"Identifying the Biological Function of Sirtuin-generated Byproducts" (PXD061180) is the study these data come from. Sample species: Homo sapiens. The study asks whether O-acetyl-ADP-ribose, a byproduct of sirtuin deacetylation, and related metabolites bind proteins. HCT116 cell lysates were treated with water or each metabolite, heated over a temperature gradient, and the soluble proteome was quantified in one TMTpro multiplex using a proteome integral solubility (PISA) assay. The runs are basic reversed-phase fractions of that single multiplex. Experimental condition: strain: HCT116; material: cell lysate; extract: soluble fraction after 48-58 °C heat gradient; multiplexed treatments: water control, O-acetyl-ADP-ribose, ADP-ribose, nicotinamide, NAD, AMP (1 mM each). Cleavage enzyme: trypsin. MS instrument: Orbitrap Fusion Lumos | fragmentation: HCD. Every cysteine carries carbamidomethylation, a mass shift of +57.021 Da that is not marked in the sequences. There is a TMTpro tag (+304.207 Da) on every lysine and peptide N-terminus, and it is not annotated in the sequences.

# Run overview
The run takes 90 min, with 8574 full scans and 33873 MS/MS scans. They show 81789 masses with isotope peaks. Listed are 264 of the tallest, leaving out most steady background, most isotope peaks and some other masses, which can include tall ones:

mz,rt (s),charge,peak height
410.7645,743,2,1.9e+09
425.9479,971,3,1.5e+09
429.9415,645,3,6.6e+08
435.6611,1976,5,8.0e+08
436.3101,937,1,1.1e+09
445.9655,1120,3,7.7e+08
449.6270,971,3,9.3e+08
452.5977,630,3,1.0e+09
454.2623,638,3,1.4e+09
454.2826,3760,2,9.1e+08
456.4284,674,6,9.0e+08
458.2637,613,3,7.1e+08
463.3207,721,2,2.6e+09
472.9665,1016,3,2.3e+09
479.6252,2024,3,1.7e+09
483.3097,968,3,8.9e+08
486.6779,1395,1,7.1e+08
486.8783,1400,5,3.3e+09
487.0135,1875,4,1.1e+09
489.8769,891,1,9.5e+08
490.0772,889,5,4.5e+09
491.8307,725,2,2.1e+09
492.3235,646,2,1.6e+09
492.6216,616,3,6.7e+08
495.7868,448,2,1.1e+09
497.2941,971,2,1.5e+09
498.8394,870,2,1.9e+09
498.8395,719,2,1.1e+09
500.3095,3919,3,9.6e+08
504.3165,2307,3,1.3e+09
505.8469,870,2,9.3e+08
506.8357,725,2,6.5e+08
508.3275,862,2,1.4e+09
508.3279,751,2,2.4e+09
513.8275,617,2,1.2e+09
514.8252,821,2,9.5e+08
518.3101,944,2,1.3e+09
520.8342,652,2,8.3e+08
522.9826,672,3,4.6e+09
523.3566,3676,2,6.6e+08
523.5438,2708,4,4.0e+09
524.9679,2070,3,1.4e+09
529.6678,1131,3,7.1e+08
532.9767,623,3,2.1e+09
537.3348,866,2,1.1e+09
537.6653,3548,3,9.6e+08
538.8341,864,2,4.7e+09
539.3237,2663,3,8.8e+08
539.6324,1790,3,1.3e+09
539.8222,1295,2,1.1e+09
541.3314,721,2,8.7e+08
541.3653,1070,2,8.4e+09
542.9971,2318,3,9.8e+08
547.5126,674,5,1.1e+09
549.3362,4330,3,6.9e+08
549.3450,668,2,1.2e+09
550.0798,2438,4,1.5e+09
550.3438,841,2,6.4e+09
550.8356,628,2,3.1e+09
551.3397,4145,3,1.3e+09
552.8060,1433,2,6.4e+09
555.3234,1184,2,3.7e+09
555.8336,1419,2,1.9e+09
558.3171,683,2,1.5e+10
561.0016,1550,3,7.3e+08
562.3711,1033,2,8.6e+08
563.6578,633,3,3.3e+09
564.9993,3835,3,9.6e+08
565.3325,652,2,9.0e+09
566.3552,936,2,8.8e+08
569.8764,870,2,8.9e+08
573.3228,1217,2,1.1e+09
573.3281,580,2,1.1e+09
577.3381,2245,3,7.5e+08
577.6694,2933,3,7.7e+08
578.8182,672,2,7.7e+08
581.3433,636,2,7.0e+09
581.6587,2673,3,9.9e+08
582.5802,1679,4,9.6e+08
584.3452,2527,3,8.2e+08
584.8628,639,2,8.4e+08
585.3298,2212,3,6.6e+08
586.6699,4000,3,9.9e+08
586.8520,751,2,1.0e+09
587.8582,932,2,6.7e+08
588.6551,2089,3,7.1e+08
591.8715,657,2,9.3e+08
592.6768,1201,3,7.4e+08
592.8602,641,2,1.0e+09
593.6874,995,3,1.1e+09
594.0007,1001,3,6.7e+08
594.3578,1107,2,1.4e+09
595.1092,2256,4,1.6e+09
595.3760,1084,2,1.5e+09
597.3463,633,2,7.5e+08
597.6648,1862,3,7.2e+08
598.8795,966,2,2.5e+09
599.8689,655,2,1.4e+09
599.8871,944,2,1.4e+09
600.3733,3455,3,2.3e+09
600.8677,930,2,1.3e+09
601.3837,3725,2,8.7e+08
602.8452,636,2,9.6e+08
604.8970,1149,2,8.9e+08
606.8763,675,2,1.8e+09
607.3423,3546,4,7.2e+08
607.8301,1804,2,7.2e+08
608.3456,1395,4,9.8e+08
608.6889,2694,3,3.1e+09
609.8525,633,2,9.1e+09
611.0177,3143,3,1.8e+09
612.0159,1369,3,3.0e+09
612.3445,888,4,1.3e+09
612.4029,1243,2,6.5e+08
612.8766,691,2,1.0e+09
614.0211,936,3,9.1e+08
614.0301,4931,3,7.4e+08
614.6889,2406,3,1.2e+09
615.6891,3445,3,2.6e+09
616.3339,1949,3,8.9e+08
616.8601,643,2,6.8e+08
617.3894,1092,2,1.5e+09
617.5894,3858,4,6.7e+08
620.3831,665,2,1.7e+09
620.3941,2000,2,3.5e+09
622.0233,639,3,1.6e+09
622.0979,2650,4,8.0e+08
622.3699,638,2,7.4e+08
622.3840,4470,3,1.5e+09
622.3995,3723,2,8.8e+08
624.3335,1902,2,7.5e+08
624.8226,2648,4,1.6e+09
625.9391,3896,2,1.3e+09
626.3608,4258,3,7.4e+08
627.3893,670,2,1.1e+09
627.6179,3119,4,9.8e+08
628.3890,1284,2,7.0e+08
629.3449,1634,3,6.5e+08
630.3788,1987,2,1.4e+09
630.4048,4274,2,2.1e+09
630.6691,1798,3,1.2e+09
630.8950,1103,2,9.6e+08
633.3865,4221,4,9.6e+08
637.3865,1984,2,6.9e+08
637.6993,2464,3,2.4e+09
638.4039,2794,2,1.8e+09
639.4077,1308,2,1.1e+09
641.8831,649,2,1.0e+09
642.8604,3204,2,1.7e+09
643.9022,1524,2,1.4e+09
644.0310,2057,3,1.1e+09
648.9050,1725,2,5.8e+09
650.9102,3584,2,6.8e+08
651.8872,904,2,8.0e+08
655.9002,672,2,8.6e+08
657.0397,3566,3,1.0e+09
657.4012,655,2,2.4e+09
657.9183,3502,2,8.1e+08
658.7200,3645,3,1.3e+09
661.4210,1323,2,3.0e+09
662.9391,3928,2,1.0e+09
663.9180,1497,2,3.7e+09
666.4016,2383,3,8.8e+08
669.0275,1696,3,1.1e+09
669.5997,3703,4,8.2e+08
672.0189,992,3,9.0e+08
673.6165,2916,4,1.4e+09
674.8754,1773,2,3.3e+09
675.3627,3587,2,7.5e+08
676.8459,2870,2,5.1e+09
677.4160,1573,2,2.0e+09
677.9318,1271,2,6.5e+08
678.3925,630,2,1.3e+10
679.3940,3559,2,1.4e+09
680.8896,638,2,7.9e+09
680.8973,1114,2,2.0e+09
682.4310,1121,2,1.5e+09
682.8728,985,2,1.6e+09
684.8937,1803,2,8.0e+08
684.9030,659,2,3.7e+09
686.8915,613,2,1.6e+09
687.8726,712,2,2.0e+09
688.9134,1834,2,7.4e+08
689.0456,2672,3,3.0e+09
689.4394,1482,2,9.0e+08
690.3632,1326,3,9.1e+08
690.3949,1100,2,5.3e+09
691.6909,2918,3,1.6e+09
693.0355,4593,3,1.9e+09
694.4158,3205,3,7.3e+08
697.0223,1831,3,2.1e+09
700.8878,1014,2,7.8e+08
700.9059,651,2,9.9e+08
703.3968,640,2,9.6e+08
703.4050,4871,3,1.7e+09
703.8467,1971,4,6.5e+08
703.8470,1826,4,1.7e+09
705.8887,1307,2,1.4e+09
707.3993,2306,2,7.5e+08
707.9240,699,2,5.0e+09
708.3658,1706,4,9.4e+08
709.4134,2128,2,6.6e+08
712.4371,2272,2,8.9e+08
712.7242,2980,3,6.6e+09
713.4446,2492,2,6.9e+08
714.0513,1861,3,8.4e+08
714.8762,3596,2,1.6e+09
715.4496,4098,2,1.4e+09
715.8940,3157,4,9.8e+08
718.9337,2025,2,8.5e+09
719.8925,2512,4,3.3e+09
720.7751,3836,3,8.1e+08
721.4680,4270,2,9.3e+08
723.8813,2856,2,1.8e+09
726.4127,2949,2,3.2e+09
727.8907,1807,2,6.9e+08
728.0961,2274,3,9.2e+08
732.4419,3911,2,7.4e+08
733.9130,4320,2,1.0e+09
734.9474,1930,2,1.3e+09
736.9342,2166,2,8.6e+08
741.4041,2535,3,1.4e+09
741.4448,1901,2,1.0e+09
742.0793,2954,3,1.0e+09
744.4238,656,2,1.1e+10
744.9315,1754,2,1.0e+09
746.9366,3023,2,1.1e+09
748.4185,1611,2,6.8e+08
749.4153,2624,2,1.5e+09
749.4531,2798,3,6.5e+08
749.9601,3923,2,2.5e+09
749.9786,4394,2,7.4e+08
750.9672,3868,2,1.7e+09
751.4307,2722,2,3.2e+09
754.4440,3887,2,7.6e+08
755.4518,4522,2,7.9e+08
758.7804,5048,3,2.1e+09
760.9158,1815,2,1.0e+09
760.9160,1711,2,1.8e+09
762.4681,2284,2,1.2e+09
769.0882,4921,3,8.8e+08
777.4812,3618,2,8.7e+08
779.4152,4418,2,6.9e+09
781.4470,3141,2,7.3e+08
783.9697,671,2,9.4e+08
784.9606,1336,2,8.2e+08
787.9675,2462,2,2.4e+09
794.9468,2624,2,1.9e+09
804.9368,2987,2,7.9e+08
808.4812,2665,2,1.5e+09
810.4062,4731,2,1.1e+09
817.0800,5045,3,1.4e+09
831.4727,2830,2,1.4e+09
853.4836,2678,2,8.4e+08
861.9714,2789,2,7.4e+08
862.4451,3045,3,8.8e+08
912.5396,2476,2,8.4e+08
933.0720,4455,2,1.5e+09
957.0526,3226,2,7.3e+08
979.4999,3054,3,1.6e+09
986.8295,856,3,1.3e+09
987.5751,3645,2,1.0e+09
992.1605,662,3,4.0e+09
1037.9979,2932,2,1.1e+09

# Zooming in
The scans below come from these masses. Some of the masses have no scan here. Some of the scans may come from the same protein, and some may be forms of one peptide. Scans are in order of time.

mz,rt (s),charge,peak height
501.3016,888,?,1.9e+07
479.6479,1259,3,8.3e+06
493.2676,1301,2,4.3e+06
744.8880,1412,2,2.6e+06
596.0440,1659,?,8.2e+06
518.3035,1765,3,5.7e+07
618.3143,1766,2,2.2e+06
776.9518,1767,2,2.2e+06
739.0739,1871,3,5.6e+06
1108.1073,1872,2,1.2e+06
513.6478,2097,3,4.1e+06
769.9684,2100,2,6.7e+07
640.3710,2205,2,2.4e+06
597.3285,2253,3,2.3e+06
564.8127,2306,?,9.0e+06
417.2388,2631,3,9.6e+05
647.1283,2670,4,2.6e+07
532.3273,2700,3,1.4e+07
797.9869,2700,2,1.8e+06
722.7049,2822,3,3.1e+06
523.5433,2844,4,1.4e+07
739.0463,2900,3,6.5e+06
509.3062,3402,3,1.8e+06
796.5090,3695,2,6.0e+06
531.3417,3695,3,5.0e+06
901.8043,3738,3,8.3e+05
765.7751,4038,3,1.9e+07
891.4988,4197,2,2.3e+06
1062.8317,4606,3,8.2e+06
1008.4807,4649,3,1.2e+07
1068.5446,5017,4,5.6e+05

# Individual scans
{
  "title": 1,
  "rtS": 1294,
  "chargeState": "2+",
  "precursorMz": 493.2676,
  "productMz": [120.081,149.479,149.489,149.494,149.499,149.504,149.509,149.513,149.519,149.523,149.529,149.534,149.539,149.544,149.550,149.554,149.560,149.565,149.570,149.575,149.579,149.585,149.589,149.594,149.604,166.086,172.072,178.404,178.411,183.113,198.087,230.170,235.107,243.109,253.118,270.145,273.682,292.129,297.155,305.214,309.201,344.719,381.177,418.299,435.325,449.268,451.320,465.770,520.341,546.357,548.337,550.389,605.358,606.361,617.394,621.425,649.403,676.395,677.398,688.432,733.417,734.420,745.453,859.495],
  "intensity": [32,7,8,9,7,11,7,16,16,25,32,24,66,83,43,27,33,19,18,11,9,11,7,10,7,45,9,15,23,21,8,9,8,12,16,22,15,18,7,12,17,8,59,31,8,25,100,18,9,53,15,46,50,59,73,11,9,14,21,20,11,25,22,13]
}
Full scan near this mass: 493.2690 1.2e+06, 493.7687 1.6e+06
Peak identities: y4 381.177, b4 605.358, y1 166.086, imm F 120.081, b2 449.268, y3-18 292.129, y2 253.118, b3 548.337, b5 676.395, cleaved tag 305.214, b6 733.417, a3 520.341, y2-18 235.107
Best hit: GSVGAGSF
Est. probability: 98%

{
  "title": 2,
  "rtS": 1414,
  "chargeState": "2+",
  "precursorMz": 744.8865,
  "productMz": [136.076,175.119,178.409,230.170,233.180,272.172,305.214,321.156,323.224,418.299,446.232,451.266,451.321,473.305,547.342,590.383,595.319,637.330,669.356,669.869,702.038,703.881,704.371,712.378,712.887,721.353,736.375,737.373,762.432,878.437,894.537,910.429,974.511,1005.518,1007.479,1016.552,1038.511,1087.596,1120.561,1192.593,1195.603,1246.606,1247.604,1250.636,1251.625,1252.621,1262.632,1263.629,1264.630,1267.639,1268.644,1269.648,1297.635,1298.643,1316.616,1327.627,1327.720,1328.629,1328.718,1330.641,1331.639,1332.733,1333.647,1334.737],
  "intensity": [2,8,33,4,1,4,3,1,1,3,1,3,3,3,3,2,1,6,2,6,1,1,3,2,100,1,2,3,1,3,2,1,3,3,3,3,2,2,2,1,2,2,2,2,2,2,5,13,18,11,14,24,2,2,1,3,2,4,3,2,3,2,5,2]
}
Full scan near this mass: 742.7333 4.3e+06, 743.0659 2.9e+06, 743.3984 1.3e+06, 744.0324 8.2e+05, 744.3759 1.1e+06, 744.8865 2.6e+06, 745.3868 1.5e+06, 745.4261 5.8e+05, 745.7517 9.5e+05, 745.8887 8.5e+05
Peak identities: precursor-64(2+) 712.887, y1 175.119, y8-64 1007.479, b1 418.299, y3 451.266, cleaved tag 305.214, b6-64 974.511, y7-64 878.437, b2 547.342, b7-64 1087.596, b6 1038.511, b8-17+i 1298.643, imm Y 136.076, precursor-17(2+) 736.375, b8-17 1297.635, y2-17 321.156, b4 762.432
Best hit: LENTM[Oxidation]ELYR
Est. probability: 90%

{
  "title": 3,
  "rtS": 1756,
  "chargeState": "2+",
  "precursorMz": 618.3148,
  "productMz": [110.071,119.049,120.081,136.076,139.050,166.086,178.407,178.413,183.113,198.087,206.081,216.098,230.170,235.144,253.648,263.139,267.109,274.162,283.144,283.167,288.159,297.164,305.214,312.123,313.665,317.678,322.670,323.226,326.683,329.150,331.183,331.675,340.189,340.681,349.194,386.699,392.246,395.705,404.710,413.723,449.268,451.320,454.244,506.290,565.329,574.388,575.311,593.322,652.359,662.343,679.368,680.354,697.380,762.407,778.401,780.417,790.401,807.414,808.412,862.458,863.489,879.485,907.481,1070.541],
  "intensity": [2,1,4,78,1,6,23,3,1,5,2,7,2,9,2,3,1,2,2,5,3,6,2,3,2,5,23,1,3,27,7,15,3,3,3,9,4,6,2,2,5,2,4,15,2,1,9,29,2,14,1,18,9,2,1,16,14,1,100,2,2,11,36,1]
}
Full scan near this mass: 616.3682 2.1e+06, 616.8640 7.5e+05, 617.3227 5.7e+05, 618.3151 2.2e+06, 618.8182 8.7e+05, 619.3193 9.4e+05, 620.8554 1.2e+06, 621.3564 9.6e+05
Peak identities: b6 808.412, imm Y 136.076, b7 907.481, b4 593.322, y2 329.150, b5 680.354, a6 780.417, b3 506.290, b6-18 790.401, b5-18 662.343, a7 879.485, int VY-28 235.144, b4-18 575.311, int SQ 216.098, y1 166.086, int SQ-18 198.087, b2 449.268, imm F 120.081, b1 392.246, int VY 263.139, cleaved tag 305.214, a5 652.359, a4 565.329, b8 1070.541
Best hit: SGGSSQVYF
Est. probability: 99%

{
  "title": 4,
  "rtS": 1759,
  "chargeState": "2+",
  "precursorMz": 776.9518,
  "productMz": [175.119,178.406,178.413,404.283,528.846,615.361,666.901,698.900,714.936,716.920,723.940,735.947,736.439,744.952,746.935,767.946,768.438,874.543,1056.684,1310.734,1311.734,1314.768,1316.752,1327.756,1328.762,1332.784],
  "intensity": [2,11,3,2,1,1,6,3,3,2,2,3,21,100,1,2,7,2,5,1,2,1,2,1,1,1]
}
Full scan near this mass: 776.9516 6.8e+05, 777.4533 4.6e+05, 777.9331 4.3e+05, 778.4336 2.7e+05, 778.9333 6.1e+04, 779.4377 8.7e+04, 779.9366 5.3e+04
Peak identities: precursor-64(2+) 744.952, precursor-17(2+) 768.438, b5 874.543, y1 175.119, b1 404.283, precursor-18(2+) 767.946, y5-64 615.361
Best hit: VLSNRPIM[Oxidation]FR
Est. probability: 90%

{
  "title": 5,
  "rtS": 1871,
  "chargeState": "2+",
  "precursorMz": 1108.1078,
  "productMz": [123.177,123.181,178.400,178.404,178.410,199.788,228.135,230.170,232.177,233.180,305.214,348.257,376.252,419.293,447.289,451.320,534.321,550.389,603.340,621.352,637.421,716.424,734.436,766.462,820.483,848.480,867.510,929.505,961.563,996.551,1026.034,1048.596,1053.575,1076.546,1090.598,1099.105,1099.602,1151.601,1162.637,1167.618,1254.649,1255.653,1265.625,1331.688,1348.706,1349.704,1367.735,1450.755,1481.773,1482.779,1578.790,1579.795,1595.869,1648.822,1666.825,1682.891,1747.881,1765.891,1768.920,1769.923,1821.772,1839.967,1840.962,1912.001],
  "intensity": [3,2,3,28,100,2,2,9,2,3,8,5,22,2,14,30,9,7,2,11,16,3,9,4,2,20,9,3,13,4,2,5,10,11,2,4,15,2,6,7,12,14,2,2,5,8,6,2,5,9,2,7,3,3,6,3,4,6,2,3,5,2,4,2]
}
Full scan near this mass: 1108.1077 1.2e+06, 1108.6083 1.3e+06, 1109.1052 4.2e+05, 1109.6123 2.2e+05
Peak identities: y1 451.320, b1 376.252, b6 848.480, y3 637.421, precursor-17(2+) 1099.602, y9+i 1255.653, b2 447.289, b7 961.563, y9 1254.649, b4 621.352, y7 1053.575, b3 534.321, b5 734.436, y11+i 1482.779, y5 867.510, cleaved tag 305.214, b11+i 1349.704, y2 550.389, y8 1167.618, b9 1162.637, y10 1367.735, y11 1481.773, b8 1048.596, a1 348.257, b11 1348.706, y4 766.462, b15-17 1747.881, y15+i 1840.962, y6 996.551, precursor-18(2+) 1099.105, b5-18 716.424, y14+i 1769.923, y15 1839.967, y14 1768.920, a6 820.483, b13 1578.790, b11-17 1331.688, b4-18 603.340, a2 419.293, int LN 228.135
Best hit: AASSLNLSNGETESVK
Est. probability: 99%

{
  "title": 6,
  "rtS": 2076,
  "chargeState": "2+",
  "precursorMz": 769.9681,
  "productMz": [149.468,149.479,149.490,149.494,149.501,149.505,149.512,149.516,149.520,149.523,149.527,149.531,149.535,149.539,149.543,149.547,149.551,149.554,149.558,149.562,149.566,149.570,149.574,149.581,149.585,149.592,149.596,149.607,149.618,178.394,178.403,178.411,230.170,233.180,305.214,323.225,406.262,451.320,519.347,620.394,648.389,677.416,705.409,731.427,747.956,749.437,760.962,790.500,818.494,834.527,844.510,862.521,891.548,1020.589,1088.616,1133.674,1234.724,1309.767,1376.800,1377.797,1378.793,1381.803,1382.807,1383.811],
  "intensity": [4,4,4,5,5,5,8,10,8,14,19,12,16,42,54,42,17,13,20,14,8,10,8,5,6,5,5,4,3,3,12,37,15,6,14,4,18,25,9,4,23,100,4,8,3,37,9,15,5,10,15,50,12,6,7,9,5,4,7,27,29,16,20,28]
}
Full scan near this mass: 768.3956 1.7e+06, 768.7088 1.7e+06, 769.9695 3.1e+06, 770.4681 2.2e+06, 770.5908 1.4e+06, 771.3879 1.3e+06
Peak identities: y3 677.416, b5 862.521, b4 749.437, y1 451.320, b3 648.389, b1 406.262, y4 790.500, b5-18 844.510, cleaved tag 305.214, y5 891.548, a5 834.527, b2 519.347, precursor-18(2+) 760.962, y7 1133.674, b4-18 731.427, b7 1088.616, y6 1020.589, a3 620.394
Best hit: TLETLPEK
Est. probability: 99%

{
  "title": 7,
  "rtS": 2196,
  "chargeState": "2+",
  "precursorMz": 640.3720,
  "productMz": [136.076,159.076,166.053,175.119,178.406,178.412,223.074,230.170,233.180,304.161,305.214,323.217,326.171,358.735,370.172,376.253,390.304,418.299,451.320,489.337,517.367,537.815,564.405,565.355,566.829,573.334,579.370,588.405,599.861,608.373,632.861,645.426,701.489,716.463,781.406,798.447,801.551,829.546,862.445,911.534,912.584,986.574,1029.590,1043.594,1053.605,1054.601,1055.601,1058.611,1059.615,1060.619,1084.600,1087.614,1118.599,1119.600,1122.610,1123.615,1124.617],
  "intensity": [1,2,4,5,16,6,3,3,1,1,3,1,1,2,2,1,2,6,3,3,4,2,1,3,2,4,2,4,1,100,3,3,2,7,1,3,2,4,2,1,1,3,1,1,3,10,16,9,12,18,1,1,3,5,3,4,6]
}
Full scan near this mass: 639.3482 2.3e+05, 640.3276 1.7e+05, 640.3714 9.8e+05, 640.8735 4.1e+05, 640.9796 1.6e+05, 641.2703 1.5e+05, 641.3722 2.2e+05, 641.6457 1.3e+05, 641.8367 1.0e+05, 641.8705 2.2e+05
Peak identities: precursor-64(2+) 608.373, b4 716.463, b1 418.299, y1 175.119, b5 829.546, b2 517.367, cleaved tag 305.214, y7-64 798.447, b3 645.426, a1 390.304, a5 801.551, y7 862.445, y2 304.161, b7-18 1087.614, b6-64 912.584
Best hit: LVQALM[Oxidation]ER
Est. probability: 90%

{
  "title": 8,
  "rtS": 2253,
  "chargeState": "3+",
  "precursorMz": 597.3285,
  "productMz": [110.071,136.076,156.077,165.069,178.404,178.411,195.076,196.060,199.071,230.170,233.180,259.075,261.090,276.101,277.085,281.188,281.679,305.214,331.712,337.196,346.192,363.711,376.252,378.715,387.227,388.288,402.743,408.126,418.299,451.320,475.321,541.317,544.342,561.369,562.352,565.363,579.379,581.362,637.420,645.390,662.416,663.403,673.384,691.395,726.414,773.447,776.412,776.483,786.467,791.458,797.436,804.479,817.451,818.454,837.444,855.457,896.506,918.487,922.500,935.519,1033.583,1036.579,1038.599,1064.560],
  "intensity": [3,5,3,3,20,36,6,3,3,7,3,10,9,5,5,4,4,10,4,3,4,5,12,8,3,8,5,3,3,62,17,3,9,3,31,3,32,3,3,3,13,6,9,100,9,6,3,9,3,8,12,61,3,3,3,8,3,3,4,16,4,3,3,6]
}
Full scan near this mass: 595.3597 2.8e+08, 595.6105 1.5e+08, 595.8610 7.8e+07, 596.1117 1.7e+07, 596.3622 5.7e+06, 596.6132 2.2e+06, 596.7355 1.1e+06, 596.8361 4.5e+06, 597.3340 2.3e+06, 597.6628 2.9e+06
Peak identities: b4 691.395, y1 451.320, b5 804.479, y2 579.379, b3 562.352, b2 475.321, b6 935.519, y3-64 662.416, b1 376.252, cleaved tag 305.214, int EM[Oxidation]-18 259.075, b3-18 544.342, y3 726.414, b4-18 673.384, a5 776.483, int ME 261.090, y4-64 791.458, y4 855.457, a4 663.403, b7 1064.560, y3(2+) 363.711, int EM[Oxidation] 277.085, int M[Oxidation]Q 276.101, y2-17(2+) 281.679, y5-64 922.500, y3-64(2+) 331.712, y2-18 561.369, b5-18 786.467, y4-18 837.444, int MEM[Oxidation] 408.126
Best hit: AVSEIMEM[Oxidation]QK
Est. probability: 99%

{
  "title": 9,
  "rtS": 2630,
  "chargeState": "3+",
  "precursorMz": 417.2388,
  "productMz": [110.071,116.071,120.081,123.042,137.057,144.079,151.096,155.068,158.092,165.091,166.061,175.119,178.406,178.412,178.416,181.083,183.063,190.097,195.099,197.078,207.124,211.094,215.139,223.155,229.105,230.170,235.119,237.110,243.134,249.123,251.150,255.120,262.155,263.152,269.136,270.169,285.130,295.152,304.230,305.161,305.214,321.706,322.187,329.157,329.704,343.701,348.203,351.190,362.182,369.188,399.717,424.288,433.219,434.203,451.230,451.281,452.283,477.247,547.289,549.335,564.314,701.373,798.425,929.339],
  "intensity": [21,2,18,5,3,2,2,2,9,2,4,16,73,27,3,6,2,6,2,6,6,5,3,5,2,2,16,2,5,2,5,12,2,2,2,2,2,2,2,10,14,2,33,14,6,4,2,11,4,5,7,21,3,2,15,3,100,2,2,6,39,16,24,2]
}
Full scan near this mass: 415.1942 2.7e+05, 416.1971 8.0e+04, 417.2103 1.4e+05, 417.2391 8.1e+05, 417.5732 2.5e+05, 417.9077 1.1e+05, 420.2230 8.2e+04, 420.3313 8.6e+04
Peak identities: b1 452.283, y4 564.314, y2 322.187, y6 798.425, a1 424.288, imm H 110.071, imm F 120.081, y5 701.373, int PH 235.119, y1 175.119, y3 451.230, cleaved tag 305.214, y5(2+) 351.190, y2-17 305.161, y1-17 158.092, y6(2+) 399.717, b2 549.335, int PH-28 207.124, int LE 243.134, int HL-28 223.155, int HL 251.150, b3(2+) 343.701, y3-18 433.219, int LE-28 215.139, y4-17 547.289, int PHL 348.203, y3-17 434.203, int PHLE 477.247
Best hit: FPHLEFR
Est. probability: 99%

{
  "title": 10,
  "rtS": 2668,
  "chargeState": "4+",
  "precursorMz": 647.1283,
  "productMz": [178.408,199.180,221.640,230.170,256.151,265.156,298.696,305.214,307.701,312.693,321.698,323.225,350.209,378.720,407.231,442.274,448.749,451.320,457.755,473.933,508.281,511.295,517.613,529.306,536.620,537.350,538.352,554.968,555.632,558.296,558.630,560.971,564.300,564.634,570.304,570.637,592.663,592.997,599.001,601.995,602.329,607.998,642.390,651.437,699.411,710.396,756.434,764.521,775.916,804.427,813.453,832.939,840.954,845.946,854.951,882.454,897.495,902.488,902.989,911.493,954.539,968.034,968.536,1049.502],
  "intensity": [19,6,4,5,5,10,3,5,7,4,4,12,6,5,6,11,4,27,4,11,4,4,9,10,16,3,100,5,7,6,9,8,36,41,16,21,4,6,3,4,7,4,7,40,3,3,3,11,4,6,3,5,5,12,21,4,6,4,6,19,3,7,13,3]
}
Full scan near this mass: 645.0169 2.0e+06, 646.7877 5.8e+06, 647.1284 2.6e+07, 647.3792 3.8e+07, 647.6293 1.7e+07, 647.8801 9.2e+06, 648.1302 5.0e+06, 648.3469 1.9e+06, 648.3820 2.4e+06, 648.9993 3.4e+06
Peak identities: no ion series assigned
Best hit: unidentified

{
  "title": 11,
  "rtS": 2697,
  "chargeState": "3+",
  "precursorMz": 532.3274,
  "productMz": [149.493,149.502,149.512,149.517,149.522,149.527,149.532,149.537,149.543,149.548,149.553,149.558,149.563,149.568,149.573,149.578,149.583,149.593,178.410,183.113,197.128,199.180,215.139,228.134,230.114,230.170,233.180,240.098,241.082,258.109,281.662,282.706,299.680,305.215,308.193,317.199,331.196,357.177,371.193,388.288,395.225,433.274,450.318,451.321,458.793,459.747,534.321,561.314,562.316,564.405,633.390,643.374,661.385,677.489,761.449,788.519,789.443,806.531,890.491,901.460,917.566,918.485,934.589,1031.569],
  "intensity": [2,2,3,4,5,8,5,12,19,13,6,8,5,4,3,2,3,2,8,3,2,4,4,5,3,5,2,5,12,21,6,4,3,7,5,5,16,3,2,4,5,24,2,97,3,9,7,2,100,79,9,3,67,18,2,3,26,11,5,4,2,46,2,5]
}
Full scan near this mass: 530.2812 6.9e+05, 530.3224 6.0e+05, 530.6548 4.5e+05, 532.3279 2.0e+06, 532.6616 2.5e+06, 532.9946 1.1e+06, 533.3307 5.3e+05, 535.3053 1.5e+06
Peak identities: b2 562.316, y1 451.321, y2 564.405, b3 661.385, b5 918.485, b4 789.443, b1 433.274, int QE 258.109, y3 677.489, y4 806.531, a3 633.390, cleaved tag 305.215, a2 534.321, b6 1031.569, int VQ 228.134, int QE-18 240.098, a5 890.491, y2(2+) 282.706, b5-17 901.460, int QE-28 230.114, b3-18 643.374, int EVQ 357.177, y5-18(2+) 458.793, y4-18 788.519, y5 934.589, y5-17 917.566, a4 761.449, int QEL 371.193
Best hit: QEVQELLK
Est. probability: 99%

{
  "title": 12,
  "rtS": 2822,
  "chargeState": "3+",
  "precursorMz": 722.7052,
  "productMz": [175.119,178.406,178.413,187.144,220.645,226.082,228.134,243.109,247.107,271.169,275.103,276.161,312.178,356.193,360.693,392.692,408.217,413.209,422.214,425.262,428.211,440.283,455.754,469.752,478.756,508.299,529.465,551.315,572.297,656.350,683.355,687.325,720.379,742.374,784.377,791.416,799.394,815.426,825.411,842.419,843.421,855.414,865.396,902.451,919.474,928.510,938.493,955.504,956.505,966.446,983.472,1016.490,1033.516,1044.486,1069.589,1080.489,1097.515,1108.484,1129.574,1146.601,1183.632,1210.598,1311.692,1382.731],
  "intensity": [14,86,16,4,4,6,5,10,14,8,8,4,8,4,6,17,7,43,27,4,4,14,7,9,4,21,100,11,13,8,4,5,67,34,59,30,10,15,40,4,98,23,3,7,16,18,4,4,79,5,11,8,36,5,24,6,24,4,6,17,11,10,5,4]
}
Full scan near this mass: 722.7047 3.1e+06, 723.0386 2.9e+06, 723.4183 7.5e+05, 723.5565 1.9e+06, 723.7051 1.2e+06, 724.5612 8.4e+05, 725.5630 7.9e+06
Peak identities: b4 843.421, b5 956.505, y6-64 720.379, y6 784.377, b4-18 825.411, y9-64 1033.516, b3 742.374, y7-64 791.416, y9 1097.515, b6 1069.589, y7 855.414, y4-64 508.299, a5 928.510, y10-64 1146.601, y6(2+) 392.692, y8-64 919.474, a4 815.426, y1 175.119, y4 572.297, b7 1183.632, a2 551.315, y8 983.472, int NQ 243.109, y10 1210.598, y2 312.178, y9-17 1080.489, y6-64(2+) 360.693, y5 687.325, int LN 228.134, b8 1311.692, y8-17 966.446, int LNQ 356.193, y7(2+) 428.211, b5-18 938.493, b9 1382.731, y3 425.262
Best hit: Q[Ammonia-loss]YYTLLNQAPDM[Oxidation]LHR
Est. probability: 70%

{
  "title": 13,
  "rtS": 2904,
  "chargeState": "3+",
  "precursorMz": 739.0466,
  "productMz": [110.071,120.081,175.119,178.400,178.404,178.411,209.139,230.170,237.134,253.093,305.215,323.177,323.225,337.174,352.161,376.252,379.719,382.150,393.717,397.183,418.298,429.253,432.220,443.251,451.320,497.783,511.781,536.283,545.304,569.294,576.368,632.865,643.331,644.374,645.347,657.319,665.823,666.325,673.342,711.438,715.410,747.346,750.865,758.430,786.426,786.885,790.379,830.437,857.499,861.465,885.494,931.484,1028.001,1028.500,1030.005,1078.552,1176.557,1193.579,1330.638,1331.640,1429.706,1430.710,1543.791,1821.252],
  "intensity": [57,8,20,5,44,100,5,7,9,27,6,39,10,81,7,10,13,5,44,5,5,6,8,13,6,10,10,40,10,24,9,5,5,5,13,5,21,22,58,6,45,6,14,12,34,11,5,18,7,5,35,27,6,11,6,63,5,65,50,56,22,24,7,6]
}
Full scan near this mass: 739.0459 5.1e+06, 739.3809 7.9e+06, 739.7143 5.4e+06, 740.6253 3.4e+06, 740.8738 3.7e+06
Peak identities: b3(2+) 337.174, y10 1193.579, y9 1078.552, b3 673.342, imm H 110.071, y11+i 1331.640, y11 1330.638, y6 715.410, b4(2+) 393.717, b2 536.283, b5 885.494, b4 786.426, int HD 253.093, y8 931.484, y12+i 1430.710, b7(2+) 569.294, y11(2+)+i 666.325, y12 1429.706, y11(2+) 665.823, y1 175.119, y7 830.437, b10(2+) 750.865, a3 645.347, b5(2+) 443.251, a4 758.430, y4 545.304, b6(2+) 511.781, b1 376.252, int VH 237.134, imm F 120.081, y3 432.220, int VHD 352.161, a5 857.499, cleaved tag 305.215, int VH-28 209.139, y5 644.374, y10-17 1176.557
Best hit: ACHLVHDFTDAVIQER
Est. probability: 99%

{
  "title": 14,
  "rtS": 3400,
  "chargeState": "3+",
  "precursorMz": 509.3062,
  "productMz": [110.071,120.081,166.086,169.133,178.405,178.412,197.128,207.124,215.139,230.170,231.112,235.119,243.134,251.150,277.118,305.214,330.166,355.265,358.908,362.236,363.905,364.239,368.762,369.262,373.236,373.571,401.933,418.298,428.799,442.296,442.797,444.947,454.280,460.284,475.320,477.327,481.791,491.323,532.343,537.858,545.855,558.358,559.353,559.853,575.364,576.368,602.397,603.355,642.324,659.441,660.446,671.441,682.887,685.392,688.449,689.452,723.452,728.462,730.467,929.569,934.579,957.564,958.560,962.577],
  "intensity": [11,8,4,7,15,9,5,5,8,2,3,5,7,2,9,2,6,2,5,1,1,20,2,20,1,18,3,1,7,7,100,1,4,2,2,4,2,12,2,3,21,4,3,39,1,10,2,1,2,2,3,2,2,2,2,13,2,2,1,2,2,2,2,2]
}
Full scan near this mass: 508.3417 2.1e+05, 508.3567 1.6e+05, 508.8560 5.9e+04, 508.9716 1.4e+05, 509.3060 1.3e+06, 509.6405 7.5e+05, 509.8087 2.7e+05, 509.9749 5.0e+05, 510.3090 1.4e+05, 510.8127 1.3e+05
Peak identities: b2(2+) 442.797, b4(2+) 559.853, b1(2+) 369.262, b3(2+) 491.323, imm H 110.071, y2-18 277.118, imm F 120.081, int LE-28 215.139, int LE 243.134, int PH 235.119, int PH-28 207.124, y1 166.086, y5 642.324, cleaved tag 305.214, int HL 251.150
Best hit: KFPHLEF
Est. probability: 90%

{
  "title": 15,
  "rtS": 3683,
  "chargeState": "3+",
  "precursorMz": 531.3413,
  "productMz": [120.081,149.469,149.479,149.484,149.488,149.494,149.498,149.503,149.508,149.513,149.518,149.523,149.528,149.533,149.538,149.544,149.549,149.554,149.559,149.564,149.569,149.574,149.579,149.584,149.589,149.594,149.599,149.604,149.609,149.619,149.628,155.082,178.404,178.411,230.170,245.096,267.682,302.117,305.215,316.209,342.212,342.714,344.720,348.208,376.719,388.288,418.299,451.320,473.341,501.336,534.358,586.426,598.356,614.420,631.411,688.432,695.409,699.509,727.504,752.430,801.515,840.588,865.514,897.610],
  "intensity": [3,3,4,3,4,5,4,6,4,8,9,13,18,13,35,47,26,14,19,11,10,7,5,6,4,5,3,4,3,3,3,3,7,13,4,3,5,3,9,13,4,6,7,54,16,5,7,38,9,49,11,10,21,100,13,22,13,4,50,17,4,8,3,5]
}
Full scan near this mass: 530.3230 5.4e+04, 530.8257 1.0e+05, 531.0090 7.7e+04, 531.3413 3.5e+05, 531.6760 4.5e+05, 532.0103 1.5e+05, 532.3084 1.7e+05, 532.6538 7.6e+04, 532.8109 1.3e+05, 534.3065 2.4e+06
Peak identities: b3 614.420, y3(2+) 348.208, b4 727.504, b2 501.336, y1 451.320, y4-64 688.432, y2 598.356, y4 752.430, y4(2+) 376.719, y3-64 631.411, y3-64(2+) 316.209, y3 695.409, y2-64 534.358, a3 586.426, a2 473.341, cleaved tag 305.215, b5 840.588, y4-64(2+) 344.720, b6 897.610, a4 699.509, y5-64 801.515, int GP 155.082, int PM[Oxidation] 245.096, y5 865.514, int GPM[Oxidation] 302.117
Best hit: PVIILGPM[Oxidation]K
Est. probability: 99%

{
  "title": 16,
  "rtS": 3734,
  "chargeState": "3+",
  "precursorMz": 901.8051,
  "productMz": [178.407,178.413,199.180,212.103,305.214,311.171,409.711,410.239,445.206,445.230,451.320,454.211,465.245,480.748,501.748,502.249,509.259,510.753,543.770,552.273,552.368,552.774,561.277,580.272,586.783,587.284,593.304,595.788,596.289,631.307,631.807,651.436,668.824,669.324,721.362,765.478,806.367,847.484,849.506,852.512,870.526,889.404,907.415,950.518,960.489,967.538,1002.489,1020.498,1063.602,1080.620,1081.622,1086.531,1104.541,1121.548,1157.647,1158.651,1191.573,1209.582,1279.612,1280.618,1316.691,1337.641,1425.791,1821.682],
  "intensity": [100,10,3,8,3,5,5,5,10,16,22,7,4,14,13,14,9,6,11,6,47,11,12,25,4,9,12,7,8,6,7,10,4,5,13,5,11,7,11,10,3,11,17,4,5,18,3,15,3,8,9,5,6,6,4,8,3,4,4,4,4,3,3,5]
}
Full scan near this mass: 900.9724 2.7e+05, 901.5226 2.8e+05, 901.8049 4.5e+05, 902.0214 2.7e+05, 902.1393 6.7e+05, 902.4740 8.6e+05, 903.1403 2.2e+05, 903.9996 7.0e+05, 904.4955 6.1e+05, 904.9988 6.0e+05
Peak identities: y2 552.368, b2 580.272, y1 451.320, y6 967.538, b5 907.415, int ETIT 445.230, b6 1020.498, b4 806.367, b5-18 889.404, y3 651.436, y5 852.512, y7+i 1081.622, y7 1080.620, b7 1121.548, a2 552.273, y4 765.478, y6-17 950.518, b9+i 1280.618, b9 1279.612, b1 465.245, y7-17 1063.602, cleaved tag 305.214, b6-18 1002.489
Best hit: CDPETITSAGSSLLDSNVTK
Est. probability: 99%

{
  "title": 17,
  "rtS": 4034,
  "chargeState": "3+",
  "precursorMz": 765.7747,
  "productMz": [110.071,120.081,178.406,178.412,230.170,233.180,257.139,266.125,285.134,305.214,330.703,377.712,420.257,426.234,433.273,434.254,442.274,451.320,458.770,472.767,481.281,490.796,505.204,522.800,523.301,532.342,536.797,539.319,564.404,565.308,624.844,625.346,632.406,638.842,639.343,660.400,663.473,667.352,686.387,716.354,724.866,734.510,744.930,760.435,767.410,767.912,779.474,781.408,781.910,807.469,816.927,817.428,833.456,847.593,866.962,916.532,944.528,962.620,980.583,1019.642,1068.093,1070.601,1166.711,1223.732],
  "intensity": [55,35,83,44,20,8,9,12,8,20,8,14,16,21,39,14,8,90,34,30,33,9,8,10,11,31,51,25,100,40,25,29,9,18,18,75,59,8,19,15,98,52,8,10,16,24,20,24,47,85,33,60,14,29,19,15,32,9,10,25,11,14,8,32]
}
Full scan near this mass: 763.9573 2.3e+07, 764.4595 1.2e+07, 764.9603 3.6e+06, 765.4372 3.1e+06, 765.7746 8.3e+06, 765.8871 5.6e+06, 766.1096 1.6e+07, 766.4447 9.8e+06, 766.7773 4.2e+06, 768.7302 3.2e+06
Peak identities: y2 564.404, b10(2+) 724.866, y1 451.320, b4 807.469, b3 660.400, b12(2+)+i 817.428, y3 663.473, imm H 110.071, y4 734.510, b6(2+) 536.797, b7(2+) 565.308, b1 433.273, imm F 120.081, b12(2+) 816.927, b5 944.528, y9 1223.732, b2 532.342, b5(2+) 472.767, y5 847.593, y7 1019.642, b11(2+) 781.408, a4 779.474, cleaved tag 305.214, b8(2+)+i 639.343, b8(2+) 638.842, b10-17(2+) 716.354, a5 916.532, int HQ 266.125, int FH-28 257.139, a3 632.406, y6 962.620, b9(2+) 667.352, int FH 285.134, y11(2+) 744.930, y8 1166.711
Best hit: QVQFHQGFGDLAVLK
Est. probability: 99%

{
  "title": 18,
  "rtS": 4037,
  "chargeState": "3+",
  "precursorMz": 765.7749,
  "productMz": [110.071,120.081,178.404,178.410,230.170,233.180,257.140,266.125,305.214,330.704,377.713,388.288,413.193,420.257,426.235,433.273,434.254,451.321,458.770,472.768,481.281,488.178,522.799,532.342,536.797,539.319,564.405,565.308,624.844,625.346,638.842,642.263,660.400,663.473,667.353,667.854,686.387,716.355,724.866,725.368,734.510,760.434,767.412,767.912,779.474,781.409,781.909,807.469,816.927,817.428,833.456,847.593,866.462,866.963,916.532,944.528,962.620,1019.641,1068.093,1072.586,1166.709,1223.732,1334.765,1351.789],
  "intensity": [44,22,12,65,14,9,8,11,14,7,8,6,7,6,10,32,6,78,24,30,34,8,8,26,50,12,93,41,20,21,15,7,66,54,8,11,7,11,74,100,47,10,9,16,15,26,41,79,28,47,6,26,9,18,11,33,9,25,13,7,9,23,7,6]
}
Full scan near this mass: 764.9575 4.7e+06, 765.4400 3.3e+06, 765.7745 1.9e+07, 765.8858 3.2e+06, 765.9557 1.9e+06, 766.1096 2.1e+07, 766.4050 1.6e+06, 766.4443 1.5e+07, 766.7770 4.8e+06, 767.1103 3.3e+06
Same precursor as scan 17 and at about the same time. The peaks in common include scan 17's y2, y3, y4, y5, y6, y7, y8 and y9.
Peak identities: b10(2+)+i 725.368, y2 564.405, b4 807.469, y1 451.321, b10(2+) 724.866, b3 660.400, y3 663.473, b6(2+) 536.797, y4 734.510, b12(2+)+i 817.428, imm H 110.071, b7(2+) 565.308, b11(2+)+i 781.909, b5 944.528, b1 433.273, b5(2+) 472.768, b12(2+) 816.927, b2 532.342, y5 847.593, b11(2+) 781.409, y7 1019.641, y9 1223.732, imm F 120.081, b13(2+)+i 866.963, b8(2+) 638.842, a4 779.474, cleaved tag 305.214, int HQ 266.125, a5 916.532, b10-17(2+) 716.355, b9(2+)+i 667.854, b13(2+) 866.462, y8 1166.709, y6 962.620, b9(2+) 667.353, y10-17 1334.765, b6 1072.586, int QFH 413.193, y10 1351.789
Best hit: QVQFHQGFGDLAVLK
Est. probability: 99%

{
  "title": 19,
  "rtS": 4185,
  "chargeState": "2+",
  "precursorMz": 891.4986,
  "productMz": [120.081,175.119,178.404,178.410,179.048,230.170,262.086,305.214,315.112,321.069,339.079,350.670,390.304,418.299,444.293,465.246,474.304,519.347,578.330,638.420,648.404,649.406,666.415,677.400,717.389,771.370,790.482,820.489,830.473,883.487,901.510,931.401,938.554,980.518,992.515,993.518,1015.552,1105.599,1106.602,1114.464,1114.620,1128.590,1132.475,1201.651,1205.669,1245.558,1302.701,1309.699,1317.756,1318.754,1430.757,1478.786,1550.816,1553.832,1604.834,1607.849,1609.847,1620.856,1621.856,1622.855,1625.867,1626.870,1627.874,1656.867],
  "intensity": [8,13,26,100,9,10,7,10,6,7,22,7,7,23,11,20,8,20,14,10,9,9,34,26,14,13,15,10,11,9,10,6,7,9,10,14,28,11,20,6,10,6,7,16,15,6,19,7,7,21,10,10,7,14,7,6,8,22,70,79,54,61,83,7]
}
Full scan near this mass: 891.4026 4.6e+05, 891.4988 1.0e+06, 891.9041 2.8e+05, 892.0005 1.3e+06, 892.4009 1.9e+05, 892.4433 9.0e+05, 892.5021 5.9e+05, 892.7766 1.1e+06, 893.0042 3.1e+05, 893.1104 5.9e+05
Peak identities: b3 677.400, b1 465.246, b4 790.482, b2 578.330, y1 175.119, y9 1105.599, cleaved tag 305.214, y8 992.515, a3 649.406, y4 474.304, imm F 120.081, y11 1317.756
Best hit: CLVIFNQEVISR
Est. probability: 90%
Probably co-isolated: TM[Oxidation]M[Oxidation]ACGGSIQTSVNALSADVLGR/3 at m/z 892.44, with y4 444.293, y7 717.389, b4 771.370, y8 830.473, y9 901.510, b5 931.401, y10 1015.552, y11 1114.620, b8 1132.475, y12 1201.651, b9 1245.558, y13 1302.701, y14 1430.757

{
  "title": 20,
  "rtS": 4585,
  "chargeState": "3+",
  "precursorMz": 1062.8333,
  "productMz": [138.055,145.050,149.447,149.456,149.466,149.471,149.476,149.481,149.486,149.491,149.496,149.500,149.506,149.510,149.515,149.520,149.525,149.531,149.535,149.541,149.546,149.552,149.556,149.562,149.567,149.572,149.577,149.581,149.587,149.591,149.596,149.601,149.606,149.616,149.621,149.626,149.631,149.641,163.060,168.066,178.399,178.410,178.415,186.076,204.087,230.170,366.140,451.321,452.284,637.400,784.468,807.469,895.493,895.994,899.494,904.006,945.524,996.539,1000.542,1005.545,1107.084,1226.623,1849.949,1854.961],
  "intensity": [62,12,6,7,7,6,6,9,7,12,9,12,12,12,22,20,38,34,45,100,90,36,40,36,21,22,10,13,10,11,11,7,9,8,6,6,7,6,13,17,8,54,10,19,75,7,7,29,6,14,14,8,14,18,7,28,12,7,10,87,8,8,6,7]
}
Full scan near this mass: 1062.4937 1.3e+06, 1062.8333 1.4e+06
Peak identities: HexNAc oxonium 204.087, HexNAc fragment oxonium 138.055, y1 451.321, Y0(2+) 904.006, HexNAc-H2O oxonium 186.076, HexNAc-2H2O oxonium 168.066, y3 784.468, y2 637.400, y5 1000.542, b4 807.469, Y2(2+) 1107.084, HexHexNAc oxonium 366.140, y4 899.494, b1 452.284
Best hit: FQN[Glycan:HexNAc2Hex6]ITDFWK via the M+1 peak
Est. probability: 90%

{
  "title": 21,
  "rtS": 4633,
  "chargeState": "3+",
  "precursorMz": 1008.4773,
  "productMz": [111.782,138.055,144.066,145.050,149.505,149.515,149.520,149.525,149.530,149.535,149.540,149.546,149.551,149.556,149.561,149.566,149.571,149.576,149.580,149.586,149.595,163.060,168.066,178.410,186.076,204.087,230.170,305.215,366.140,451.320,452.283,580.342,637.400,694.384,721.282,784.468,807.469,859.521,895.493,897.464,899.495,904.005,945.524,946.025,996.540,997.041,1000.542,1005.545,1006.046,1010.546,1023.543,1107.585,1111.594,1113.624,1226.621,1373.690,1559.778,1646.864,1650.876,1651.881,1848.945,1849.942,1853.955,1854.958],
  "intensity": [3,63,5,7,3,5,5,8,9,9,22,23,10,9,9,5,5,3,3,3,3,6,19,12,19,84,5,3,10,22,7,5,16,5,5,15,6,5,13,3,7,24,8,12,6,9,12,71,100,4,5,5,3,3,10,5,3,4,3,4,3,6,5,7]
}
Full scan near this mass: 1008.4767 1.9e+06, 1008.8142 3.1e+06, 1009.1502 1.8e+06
Peak identities: no ion series assigned
Best hit: unidentified

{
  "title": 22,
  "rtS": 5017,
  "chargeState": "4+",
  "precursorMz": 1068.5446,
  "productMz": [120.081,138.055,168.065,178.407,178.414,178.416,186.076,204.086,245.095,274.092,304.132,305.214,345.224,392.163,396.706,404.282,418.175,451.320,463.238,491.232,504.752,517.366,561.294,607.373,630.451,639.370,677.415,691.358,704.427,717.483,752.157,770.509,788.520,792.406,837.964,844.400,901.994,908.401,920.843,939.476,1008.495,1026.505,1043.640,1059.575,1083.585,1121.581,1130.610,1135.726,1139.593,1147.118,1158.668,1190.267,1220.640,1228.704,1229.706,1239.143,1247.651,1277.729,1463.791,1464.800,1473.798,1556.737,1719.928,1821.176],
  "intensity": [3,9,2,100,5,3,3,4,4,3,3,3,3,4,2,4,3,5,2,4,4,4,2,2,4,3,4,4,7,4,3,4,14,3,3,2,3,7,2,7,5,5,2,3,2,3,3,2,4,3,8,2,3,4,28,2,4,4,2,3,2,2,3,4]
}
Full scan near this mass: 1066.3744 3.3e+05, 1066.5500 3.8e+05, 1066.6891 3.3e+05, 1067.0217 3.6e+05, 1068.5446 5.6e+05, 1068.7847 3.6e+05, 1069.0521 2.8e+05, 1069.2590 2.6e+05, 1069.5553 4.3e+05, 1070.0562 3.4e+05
Peak identities: no ion series assigned
Best hit: no peptide assigned

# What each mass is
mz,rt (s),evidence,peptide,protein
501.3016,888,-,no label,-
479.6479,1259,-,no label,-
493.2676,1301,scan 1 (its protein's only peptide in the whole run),GSVGAGSF,NUDT15 (rests on one peptide)
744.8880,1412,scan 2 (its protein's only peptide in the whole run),LENTM[Oxidation]ELYR,PPIP5K2 (rests on one peptide)
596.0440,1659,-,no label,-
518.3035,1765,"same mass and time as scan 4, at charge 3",VLSNRPIM[Oxidation]FR,G3BP1
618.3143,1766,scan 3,SGGSSQVYF,MAP4K4 (or a close relative)
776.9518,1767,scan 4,VLSNRPIM[Oxidation]FR,G3BP1
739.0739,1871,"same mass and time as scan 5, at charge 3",AASSLNLSNGETESVK,MAP4K4
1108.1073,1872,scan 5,AASSLNLSNGETESVK,MAP4K4
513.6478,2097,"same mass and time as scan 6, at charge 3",TLETLPEK,HMBS
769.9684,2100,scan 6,TLETLPEK,HMBS
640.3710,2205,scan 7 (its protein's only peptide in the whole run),LVQALM[Oxidation]ER,PDE4DIP (rests on one peptide)
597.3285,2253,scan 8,AVSEIMEM[Oxidation]QK,IKBIP
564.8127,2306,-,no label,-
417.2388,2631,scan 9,FPHLEFR,HMBS
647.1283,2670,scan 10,no label,-
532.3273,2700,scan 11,QEVQELLK,CYP4F11 (or a close relative)
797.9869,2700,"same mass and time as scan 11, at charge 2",QEVQELLK,CYP4F11 (or a close relative)
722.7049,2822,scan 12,Q[Ammonia-loss]YYTLLNQAPDM[Oxidation]LHR (uncertain),"G3BP1, if the peptide is right"
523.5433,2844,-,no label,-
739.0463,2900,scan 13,ACHLVHDFTDAVIQER,CYP4F11
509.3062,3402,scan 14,KFPHLEF,HMBS
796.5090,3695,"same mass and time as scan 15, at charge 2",PVIILGPM[Oxidation]K,DLG3 (or a close relative)
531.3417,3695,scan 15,PVIILGPM[Oxidation]K,DLG3 (or a close relative)
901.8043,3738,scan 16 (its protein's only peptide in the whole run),CDPETITSAGSSLLDSNVTK,NHS (rests on one peptide)
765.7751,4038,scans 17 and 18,QVQFHQGFGDLAVLK,MYO1E
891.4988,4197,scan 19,CLVIFNQEVISR,SIN3A
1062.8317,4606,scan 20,FQN[Glycan:HexNAc2Hex6]ITDFWK via the M+1 peak,IKBIP
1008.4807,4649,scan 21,no label,-
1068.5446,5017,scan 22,no label,-

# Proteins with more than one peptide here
- Scans 3 and 5: 2 peptides of Mitogen-activated protein kinase kinase kinase kinase 4 (MAP4K4, O95819). These scans cover residues 798-813 and 1220-1228 of its 1239 residues. 1 of the peptides could also come from a close relative.
- Scans 6, 9 and 14: 3 peptides of Porphobilinogen deaminase (HMBS, P08397). These scans cover residues 133-140 and 157-164 of its 361 residues.
- Scans 8 and 20: 2 peptides of Isoform 4 of Inhibitor of nuclear factor kappa-B kinase-interacting protein (IKBIP, Q70UQ0-4). These scans cover residues 152-160 and 314-323 of its 377 residues.
- Scans 11 and 13: 2 peptides of Cytochrome P450 4F11 (CYP4F11, Q9HBI6). These scans cover residues 259-274 and 356-363 of its 524 residues. 1 of the peptides could also come from a close relative.